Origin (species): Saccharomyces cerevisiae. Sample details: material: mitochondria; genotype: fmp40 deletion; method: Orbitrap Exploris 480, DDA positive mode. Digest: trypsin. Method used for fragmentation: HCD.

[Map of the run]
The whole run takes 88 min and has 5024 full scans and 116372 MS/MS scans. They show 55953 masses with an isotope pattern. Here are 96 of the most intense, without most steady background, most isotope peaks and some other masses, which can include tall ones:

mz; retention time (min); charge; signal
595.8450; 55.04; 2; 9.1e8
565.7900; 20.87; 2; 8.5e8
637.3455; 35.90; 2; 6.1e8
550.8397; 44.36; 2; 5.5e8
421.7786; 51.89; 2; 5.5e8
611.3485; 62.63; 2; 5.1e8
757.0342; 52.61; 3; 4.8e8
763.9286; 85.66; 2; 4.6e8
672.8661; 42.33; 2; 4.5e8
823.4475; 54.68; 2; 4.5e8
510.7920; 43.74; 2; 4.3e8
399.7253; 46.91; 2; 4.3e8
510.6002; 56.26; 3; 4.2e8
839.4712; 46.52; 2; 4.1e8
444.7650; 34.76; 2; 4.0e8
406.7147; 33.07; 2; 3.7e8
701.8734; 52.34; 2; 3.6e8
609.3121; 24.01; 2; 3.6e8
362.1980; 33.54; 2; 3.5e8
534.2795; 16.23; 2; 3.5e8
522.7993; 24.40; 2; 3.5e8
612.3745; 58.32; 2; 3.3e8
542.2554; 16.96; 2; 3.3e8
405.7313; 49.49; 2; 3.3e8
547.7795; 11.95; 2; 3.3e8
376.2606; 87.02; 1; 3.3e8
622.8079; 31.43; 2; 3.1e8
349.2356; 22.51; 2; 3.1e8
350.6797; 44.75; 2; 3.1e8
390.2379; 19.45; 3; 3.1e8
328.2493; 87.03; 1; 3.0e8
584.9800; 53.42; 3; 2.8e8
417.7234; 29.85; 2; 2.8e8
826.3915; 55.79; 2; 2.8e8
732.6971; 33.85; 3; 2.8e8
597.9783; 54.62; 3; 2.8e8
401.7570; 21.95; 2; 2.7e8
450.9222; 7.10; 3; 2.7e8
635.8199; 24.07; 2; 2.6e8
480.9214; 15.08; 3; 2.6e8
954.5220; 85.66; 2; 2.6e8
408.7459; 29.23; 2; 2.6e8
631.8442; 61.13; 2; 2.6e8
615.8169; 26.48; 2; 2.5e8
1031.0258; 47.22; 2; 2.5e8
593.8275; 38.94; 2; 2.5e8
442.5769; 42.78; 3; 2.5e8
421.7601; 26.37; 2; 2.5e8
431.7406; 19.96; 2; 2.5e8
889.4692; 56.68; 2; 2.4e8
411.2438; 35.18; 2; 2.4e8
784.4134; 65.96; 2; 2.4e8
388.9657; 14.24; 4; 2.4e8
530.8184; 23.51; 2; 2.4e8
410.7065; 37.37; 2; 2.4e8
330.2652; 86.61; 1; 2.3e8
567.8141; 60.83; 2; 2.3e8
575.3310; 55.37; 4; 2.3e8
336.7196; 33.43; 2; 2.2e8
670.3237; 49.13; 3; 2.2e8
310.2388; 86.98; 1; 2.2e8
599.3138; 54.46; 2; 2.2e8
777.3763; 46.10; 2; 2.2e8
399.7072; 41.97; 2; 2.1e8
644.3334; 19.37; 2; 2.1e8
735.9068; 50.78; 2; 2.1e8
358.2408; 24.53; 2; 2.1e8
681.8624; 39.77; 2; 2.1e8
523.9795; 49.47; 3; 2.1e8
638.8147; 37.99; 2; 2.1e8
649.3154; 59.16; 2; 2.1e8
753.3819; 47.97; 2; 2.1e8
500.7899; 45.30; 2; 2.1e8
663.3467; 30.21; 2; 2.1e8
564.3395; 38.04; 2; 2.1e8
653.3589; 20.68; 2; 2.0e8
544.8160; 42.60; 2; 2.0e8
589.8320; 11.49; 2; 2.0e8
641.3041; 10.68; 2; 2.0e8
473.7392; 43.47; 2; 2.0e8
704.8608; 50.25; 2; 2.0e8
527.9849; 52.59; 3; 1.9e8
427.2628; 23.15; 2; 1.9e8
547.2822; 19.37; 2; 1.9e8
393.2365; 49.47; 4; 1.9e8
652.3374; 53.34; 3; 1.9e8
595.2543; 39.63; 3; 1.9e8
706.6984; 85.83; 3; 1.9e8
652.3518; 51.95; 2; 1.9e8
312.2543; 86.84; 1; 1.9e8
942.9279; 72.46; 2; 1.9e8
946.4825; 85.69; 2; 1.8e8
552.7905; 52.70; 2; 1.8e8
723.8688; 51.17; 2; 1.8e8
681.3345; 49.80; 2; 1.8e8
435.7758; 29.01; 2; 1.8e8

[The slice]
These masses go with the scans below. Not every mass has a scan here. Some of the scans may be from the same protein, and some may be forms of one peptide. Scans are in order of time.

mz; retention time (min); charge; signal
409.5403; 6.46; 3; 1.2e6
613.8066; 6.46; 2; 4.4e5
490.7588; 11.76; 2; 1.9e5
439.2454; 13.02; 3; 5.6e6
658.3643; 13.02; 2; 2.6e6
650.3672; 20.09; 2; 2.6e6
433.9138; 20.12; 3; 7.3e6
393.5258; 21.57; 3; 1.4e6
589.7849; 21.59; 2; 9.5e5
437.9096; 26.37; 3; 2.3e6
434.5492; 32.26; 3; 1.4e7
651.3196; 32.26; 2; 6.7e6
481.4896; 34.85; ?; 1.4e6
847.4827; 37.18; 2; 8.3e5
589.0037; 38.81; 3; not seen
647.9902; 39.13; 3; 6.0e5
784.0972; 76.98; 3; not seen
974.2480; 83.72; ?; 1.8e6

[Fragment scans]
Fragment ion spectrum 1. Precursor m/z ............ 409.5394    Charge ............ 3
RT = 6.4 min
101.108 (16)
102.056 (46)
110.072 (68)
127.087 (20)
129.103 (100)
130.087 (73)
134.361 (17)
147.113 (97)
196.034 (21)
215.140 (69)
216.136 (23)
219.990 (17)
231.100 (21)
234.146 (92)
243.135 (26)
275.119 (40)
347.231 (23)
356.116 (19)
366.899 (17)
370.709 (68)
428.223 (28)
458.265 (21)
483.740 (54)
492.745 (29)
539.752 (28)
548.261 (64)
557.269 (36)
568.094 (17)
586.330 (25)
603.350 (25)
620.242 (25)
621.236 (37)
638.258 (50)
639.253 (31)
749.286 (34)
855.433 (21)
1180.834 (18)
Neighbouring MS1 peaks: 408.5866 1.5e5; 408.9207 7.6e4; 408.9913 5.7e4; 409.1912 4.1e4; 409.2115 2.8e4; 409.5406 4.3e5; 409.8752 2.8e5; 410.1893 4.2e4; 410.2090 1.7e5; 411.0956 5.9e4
Possible identities:
#1 LEEDHQQLSK	very high
Source protein: Large ribosomal subunit protein bL9m (MRPL50, P53724)
Peak identities: 101.108 = imm(K), 102.056 = imm(E), 110.072 = imm(H), 129.103 = y1-H2O+, 130.087 = y1-NH3+, 147.113 = y1+, 215.140 = a2+, 216.136 = y2-H2O+, 234.146 = y2+, 243.135 = b2+, 347.231 = y3+, 370.709 = y6++, 428.223 = y7++, 458.265 = y4-NH3+, 483.740 = y8-H2O++, 492.745 = y8++, 548.261 = y9-H2O++, 557.269 = y9++, 586.330 = y5-NH3+, 603.350 = y5+, 855.433 = y7+

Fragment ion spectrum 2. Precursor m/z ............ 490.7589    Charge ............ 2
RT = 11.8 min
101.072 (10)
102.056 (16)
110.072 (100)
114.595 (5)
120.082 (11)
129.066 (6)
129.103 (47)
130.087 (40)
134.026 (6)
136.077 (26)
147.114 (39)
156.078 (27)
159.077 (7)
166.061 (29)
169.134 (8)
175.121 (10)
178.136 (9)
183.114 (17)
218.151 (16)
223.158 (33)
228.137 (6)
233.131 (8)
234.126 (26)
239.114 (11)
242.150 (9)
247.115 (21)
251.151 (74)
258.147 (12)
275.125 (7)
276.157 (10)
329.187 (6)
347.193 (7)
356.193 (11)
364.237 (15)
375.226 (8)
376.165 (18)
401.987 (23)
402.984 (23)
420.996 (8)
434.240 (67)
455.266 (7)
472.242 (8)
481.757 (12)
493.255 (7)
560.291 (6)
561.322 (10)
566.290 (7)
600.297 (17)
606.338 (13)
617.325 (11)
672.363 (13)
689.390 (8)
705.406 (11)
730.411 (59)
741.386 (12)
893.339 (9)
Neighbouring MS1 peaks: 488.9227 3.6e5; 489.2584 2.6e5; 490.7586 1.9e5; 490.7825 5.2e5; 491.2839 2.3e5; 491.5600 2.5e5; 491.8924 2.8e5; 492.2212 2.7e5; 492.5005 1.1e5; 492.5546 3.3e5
Possible identities:
#1 QYQTLEAK	very high
Source protein: Large ribosomal subunit protein bL9m (MRPL50, P53724)
Peak identities: 101.072 = a1+, 102.056 = imm(E), 129.103 = y1-H2O+, 130.087 = y1-NH3+, 136.077 = imm(Y), 147.114 = y1+, 218.151 = y2+, 329.187 = y3-H2O+, 347.193 = y3+, 481.757 = p-H2O++, 561.322 = y5+, 672.363 = y6-NH3+, 689.390 = y6+

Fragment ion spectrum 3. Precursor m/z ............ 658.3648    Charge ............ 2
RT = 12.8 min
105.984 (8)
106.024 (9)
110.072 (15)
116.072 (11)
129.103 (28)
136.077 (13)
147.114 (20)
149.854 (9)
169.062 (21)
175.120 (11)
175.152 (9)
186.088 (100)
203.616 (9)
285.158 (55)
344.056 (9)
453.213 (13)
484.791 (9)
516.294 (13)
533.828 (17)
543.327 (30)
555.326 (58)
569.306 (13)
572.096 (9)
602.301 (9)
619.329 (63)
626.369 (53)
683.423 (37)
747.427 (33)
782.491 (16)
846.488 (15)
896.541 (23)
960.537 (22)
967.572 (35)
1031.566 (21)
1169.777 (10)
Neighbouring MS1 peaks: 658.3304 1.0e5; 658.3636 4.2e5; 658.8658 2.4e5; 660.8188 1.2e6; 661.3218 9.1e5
Possible identities:
#1 GQVANVKPSLM[+15.9949]R	very high
Source protein: Large ribosomal subunit protein bL9m (MRPL50, P53724)
Peak identities: 169.062 = b2-NH3+, 175.120 = y1+, 186.088 = b2+, 285.158 = b3+, 453.213 = b5-NH3+, 516.294 = y9++, 555.326 = y5-CH4SO+, 569.306 = b6+, 602.301 = y5-NH3+, 619.329 = y5+, 626.369 = p-CH4SO++, 683.423 = y6-CH4SO+, 747.427 = y6+, 782.491 = y7-CH4SO+, 846.488 = y7+, 896.541 = y8-CH4SO+, 960.537 = y8+, 967.572 = y9-CH4SO+, 1031.566 = y9+

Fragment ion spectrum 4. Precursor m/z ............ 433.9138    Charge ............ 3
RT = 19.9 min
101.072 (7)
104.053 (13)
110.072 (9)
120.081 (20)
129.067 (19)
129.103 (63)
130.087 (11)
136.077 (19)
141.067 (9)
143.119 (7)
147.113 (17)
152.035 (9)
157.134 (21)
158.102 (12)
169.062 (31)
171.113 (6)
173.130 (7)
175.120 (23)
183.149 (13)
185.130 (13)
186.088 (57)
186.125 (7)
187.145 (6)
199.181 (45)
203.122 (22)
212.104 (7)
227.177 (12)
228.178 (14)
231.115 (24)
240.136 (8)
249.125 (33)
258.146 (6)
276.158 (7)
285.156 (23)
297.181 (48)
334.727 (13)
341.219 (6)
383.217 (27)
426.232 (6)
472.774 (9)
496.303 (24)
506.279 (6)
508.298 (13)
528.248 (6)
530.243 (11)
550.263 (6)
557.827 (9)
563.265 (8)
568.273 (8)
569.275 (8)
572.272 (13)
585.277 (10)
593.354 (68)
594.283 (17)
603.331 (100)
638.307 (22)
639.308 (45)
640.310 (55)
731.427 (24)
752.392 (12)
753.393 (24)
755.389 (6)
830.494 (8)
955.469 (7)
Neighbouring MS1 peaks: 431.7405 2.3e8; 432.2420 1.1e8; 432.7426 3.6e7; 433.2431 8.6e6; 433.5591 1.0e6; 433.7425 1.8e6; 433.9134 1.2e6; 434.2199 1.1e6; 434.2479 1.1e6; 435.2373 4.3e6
Against scan 3, the neutral mass is about 16.00 Da lighter. The peaks in common include that scan's b2+, b3+ and y1+. Shifted by that mass, divided by the ion's charge: scan 3's y5+ to 603.331, y6+ to 731.427, y7+ to 830.494, y9++ to 508.298.
Possible identities:
#1 GQVANVKPSLMR	very high
Source protein: Large ribosomal subunit protein bL9m (MRPL50, P53724)
Peak identities: 101.072 = imm(Q), 104.053 = imm(M), 169.062 = b2-NH3+, 175.120 = y1+, 186.088 = b2+, 285.156 = b3+, 472.774 = y8++, 506.279 = y4+, 508.298 = y9++, 557.827 = y10++, 603.331 = y5+, 731.427 = y6+, 830.494 = y7+

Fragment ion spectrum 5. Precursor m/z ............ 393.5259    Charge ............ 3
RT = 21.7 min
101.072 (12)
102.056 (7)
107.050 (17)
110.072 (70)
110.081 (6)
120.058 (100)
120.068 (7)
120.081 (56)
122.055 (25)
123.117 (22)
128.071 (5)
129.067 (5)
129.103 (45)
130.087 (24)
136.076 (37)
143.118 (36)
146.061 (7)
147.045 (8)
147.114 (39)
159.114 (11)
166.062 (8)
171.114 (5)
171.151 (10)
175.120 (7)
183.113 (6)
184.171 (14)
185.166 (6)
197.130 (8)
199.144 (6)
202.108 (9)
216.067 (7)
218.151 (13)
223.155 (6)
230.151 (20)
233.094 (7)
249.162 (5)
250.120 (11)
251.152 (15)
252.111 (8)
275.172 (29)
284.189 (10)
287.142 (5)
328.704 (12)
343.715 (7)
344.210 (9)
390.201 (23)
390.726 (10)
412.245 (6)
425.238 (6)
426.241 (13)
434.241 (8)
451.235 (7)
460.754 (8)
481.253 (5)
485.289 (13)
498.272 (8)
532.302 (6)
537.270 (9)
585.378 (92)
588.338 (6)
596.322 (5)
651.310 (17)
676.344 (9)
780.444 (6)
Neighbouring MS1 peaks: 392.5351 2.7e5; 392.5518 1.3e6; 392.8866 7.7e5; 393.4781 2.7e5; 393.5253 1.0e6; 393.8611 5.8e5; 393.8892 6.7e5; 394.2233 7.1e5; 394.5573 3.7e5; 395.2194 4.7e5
Possible identities:
#1 NYLHNFN[+0.9840]GAK	very high
Source protein: Large ribosomal subunit protein bL9m (MRPL50, P53724)
Peak identities: 110.072 = imm(H), 120.081 = imm(F), 129.103 = y1-H2O+, 130.087 = y1-NH3+, 136.076 = imm(Y), 147.114 = y1+, 218.151 = y2+, 250.120 = a2+, 275.172 = y3+, 390.201 = y4+, 451.235 = y8++, 537.270 = y5+, 651.310 = y6+

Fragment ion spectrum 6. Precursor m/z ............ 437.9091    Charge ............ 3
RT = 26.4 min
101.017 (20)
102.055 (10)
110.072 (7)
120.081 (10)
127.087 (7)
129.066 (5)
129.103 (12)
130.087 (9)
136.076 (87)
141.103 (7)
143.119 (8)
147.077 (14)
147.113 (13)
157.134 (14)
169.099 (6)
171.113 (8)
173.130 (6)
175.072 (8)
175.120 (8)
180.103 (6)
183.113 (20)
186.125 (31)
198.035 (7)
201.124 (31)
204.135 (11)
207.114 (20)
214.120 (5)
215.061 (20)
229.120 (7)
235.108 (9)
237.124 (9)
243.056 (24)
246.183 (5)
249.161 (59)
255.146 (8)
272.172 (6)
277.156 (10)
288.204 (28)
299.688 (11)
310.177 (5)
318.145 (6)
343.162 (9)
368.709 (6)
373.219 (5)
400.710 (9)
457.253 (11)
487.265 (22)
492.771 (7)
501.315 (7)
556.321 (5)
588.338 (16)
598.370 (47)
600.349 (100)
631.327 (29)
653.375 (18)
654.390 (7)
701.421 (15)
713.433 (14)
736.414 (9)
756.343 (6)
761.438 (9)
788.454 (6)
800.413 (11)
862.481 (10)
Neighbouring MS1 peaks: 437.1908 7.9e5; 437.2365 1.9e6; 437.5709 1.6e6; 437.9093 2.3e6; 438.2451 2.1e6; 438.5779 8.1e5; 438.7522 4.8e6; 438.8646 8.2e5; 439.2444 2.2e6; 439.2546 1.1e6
Possible identities:
#1 EVVALM[+15.9949]GAHALGK	very high
Source protein: Cytochrome c peroxidase, mitochondrial (CCP1, P00431)
Peak identities: 102.055 = a1+, 110.072 = imm(H), 129.103 = y1-H2O+, 130.087 = y1-NH3+, 147.113 = y1+, 186.125 = y2-H2O+, 201.124 = a2+, 204.135 = y2+, 229.120 = b2+, 310.177 = b3-H2O+, 368.709 = y8-CH4SO++, 400.710 = y8++, 457.253 = y9++, 492.771 = y10++, 653.375 = y7+, 736.414 = y8-CH4SO+, 800.413 = y8+

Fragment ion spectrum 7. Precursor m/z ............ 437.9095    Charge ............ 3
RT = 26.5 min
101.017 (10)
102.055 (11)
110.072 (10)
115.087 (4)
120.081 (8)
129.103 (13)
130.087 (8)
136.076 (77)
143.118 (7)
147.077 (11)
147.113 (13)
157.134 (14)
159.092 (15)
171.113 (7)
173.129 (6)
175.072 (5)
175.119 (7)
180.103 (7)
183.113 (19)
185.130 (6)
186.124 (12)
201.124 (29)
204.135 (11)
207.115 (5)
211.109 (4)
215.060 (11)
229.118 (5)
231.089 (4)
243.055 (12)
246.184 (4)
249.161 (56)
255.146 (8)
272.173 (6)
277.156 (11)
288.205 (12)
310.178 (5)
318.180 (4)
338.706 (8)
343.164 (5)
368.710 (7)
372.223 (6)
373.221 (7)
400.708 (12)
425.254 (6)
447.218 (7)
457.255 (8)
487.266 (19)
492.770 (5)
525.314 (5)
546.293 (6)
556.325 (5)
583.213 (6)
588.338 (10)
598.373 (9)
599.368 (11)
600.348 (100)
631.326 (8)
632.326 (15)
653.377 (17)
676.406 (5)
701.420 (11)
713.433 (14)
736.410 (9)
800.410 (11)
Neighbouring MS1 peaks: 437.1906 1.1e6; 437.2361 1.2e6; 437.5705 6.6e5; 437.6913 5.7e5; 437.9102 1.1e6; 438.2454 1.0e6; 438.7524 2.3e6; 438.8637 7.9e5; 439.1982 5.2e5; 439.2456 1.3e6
The same precursor as scan 6 and at about the same time. Recurring here: that scan's b2+, y1+, y2+, y7+, y8+, y8++, y9++ and y10++.
Possible identities:
#1 EVVALM[+15.9949]GAHALGK	very high
Source protein: Cytochrome c peroxidase, mitochondrial (CCP1, P00431)
Peak identities: 102.055 = a1+, 110.072 = imm(H), 129.103 = y1-H2O+, 130.087 = y1-NH3+, 147.113 = y1+, 186.124 = y2-H2O+, 201.124 = a2+, 204.135 = y2+, 211.109 = b2-H2O+, 229.118 = b2+, 310.178 = b3-H2O+, 368.710 = y8-CH4SO++, 400.708 = y8++, 425.254 = y9-CH4SO++, 457.255 = y9++, 492.770 = y10++, 525.314 = y5+, 653.377 = y7+, 736.410 = y8-CH4SO+, 800.410 = y8+

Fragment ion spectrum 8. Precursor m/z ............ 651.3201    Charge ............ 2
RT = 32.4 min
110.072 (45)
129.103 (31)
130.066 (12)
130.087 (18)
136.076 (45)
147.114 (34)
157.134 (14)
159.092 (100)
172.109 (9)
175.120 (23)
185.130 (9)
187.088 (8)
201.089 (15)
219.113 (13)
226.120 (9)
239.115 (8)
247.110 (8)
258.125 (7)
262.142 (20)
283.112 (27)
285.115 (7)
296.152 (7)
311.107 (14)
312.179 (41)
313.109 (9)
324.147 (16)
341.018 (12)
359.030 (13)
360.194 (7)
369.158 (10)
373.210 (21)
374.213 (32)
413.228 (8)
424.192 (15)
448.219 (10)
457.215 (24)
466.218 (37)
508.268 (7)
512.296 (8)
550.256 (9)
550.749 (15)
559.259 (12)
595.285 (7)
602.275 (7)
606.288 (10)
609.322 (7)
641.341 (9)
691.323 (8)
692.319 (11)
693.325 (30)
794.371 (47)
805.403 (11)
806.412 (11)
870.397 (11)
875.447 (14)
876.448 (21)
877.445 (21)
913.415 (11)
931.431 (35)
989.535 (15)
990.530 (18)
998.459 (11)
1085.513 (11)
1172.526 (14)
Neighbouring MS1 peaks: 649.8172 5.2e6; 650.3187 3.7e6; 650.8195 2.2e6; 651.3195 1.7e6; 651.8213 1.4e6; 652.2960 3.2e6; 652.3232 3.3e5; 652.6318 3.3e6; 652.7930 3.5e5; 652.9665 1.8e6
Possible identities:
#1 LAWHTSGTWDK	very high
Source protein: Cytochrome c peroxidase, mitochondrial (CCP1, P00431)
Peak identities: 110.072 = imm(H), 129.103 = y1-H2O+, 130.087 = y1-NH3+, 147.114 = y1+, 157.134 = a2+, 159.092 = imm(W), 185.130 = b2+, 239.115 = int. HT, 258.125 = int. AW, 262.142 = y2+, 296.152 = b5-H2O++, 324.147 = int. WH, 448.219 = y3+, 457.215 = y8-H2O++, 466.218 = y8++, 508.268 = b4+, 550.256 = y9-H2O++, 550.749 = y9-NH3++, 559.259 = y9++, 606.288 = y5+, 609.322 = b5+, 693.325 = y6+, 794.371 = y7+, 913.415 = y8-H2O+, 931.431 = y8+

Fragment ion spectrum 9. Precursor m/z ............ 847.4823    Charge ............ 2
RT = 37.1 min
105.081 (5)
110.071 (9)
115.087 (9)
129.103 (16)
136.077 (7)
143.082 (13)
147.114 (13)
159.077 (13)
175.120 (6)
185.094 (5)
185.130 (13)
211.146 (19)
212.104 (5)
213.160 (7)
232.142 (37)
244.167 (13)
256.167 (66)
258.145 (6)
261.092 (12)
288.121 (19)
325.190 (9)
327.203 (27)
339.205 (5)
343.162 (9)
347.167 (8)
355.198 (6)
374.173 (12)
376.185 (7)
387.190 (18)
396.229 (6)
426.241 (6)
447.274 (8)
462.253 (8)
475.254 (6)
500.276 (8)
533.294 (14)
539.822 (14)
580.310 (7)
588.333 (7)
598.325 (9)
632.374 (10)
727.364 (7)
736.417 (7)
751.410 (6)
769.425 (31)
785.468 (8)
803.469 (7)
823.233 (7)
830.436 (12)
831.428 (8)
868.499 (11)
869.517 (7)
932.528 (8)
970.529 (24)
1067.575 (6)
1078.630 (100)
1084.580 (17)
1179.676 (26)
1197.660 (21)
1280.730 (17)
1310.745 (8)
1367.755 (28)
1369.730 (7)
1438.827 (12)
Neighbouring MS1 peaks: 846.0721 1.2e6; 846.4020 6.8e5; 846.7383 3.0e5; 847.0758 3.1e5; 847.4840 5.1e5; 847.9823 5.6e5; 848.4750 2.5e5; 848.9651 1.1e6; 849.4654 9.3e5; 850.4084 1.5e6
Possible identities:
#1 AALASTTPLVHVASVEK	very high
Source protein: Cytochrome c peroxidase, mitochondrial (CCP1, P00431)
Peak identities: 110.071 = imm(H), 115.087 = a2+, 129.103 = y1-H2O+, 143.082 = b2+, 147.114 = y1+, 159.077 = int. AS, 185.130 = int. AL, 211.146 = int. PL, 213.160 = int. LV, 256.167 = b3+, 258.145 = y2-H2O+, 327.203 = b4+, 387.190 = int. STTP, 396.229 = b5-H2O+, 426.241 = y8-NH3++, 447.274 = int. PLVH, 462.253 = y4+, 533.294 = y5+, 539.822 = y10++, 598.325 = b7-H2O+, 632.374 = y6+, 751.410 = y7-H2O+, 769.425 = y7+, 868.499 = y8+, 1078.630 = y10+, 1179.676 = y11+, 1280.730 = y12+, 1367.755 = y13+

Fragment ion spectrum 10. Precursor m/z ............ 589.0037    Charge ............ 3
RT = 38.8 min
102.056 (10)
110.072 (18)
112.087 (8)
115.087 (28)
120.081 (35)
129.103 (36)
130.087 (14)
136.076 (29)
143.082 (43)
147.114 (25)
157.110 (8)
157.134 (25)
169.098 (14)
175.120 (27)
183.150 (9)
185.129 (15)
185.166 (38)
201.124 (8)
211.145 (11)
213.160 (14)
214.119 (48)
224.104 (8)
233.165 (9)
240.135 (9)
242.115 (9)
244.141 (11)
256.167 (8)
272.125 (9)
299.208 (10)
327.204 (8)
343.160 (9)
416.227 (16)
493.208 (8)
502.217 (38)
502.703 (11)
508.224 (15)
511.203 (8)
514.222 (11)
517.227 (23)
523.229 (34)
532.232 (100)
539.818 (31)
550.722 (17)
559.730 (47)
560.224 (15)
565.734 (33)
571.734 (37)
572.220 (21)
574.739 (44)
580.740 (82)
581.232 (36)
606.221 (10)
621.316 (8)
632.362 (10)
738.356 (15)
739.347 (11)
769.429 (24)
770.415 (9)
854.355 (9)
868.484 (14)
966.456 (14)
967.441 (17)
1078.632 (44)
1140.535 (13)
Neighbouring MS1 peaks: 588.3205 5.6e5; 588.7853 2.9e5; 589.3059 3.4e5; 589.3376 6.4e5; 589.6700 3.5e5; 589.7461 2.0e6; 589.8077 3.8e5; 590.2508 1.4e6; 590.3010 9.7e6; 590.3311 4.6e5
Relative to scan 9, this peptide measures about 71.04 Da heavier. Recurring here: that scan's b2+, y1+, y6+, y7+, y8+, y10+ and y10++. Moved by the same mass: scan 9's b3+ to 327.204 (b4+ here).
Possible identities:
#1 AAALASTTPLVHVASVEK	high
Source protein: Cytochrome c peroxidase, mitochondrial (CCP1, P00431)
Peak identities: 102.056 = imm(E), 110.072 = imm(H), 115.087 = a2+, 129.103 = y1-H2O+, 130.087 = y1-NH3+, 143.082 = b2+, 147.114 = y1+, 214.119 = b3+, 256.167 = int. AAL, 299.208 = a4+, 327.204 = b4+, 539.818 = y10++, 632.362 = y6+, 769.429 = y7+, 868.484 = y8+, 1078.632 = y10+

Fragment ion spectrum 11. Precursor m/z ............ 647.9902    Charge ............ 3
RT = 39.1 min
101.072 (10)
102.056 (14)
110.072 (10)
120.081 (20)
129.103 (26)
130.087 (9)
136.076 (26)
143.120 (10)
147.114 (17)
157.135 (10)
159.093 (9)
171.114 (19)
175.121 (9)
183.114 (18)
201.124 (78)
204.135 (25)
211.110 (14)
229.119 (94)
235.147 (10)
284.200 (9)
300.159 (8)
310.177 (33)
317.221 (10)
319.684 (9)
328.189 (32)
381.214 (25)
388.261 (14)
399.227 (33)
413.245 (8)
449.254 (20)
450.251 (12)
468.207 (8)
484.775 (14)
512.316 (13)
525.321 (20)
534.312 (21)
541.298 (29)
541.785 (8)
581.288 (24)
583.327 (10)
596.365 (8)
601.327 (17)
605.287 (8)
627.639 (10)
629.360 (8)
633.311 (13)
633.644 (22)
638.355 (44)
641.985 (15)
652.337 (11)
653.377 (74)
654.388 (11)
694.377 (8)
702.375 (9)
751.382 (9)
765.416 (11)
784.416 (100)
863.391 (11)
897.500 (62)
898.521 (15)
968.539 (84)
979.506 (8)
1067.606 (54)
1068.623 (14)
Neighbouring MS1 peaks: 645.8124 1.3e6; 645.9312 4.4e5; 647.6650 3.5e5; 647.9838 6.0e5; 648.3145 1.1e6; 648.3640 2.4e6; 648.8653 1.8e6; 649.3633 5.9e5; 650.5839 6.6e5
Against scan 7, this peptide measures about 630.24 Da heavier. The peaks in common include scan 7's y1+, y2+, y5+ and y7+.
Possible identities:
#1 NM[+15.9949]NDREVVALMGAHALGK	high
Source protein: Cytochrome c peroxidase, mitochondrial (CCP1, P00431)
Peak identities: 102.056 = imm(E), 110.072 = imm(H), 129.103 = y1-H2O+, 130.087 = y1-NH3+, 147.114 = y1+, 204.135 = y2+, 284.200 = int. VAL, 310.177 = int. EVV-H2O, 317.221 = y3+, 328.189 = int. EVV, 388.261 = y4+, 399.227 = int. EVVA, 449.254 = y9++, 484.775 = y10++, 525.321 = y5+, 534.312 = y11++, 641.985 = p-H2O+++, 653.377 = y7+, 784.416 = y8+, 897.500 = y9+, 968.539 = y10+, 1067.606 = y11+

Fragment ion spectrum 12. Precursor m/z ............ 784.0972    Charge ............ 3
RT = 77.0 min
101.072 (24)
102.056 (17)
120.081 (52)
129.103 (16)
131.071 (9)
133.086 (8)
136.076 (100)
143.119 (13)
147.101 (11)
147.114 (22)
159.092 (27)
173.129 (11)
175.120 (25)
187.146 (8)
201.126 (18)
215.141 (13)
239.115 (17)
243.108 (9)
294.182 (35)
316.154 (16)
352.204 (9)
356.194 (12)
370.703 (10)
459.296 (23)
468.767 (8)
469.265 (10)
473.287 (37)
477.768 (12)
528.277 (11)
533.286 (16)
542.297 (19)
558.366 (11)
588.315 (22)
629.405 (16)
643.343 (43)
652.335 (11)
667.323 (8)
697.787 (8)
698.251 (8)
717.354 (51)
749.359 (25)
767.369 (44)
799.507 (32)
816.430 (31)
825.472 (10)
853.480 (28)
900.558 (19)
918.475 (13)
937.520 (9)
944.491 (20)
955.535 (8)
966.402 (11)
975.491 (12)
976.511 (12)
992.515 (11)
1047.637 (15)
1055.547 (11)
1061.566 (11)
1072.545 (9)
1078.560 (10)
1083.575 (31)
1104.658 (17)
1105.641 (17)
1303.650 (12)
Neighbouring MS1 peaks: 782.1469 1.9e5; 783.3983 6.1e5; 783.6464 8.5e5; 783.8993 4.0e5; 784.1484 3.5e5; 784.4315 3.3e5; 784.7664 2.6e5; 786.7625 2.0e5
Possible identities: no reliable match

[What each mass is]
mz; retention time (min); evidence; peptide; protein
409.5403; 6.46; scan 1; LEEDHQQLSK; MRPL50
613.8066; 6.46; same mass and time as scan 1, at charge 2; LEEDHQQLSK; MRPL50
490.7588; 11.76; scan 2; QYQTLEAK; MRPL50
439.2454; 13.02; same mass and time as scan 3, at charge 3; GQVANVKPSLM[+15.9949]R; MRPL50
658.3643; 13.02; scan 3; GQVANVKPSLM[+15.9949]R; MRPL50
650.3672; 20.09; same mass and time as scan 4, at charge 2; GQVANVKPSLMR; MRPL50
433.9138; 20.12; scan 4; GQVANVKPSLMR; MRPL50
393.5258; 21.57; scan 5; NYLHNFN[+0.9840]GAK; MRPL50
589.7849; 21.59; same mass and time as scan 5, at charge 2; NYLHNFN[+0.9840]GAK; MRPL50
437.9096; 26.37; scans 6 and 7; EVVALM[+15.9949]GAHALGK; CCP1
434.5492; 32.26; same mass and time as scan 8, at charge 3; LAWHTSGTWDK; CCP1
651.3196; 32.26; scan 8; LAWHTSGTWDK; CCP1
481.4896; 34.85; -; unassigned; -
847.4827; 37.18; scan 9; AALASTTPLVHVASVEK; CCP1
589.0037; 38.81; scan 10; AAALASTTPLVHVASVEK; CCP1
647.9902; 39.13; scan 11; NM[+15.9949]NDREVVALMGAHALGK; CCP1
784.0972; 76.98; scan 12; unassigned; -
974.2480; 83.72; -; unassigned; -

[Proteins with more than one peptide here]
- Scans 1, 2, 3, 4 and 5: 4 peptides of Large ribosomal subunit protein bL9m (MRPL50, P53724). These scans cover residues 35-56 and 72-89 of its 139 residues.
- Scans 6, 7, 8, 9, 10 and 11: 5 peptides of Cytochrome c peroxidase, mitochondrial (CCP1, P00431). These scans cover residues 62-79, 116-126 and 229-246 of its 361 residues.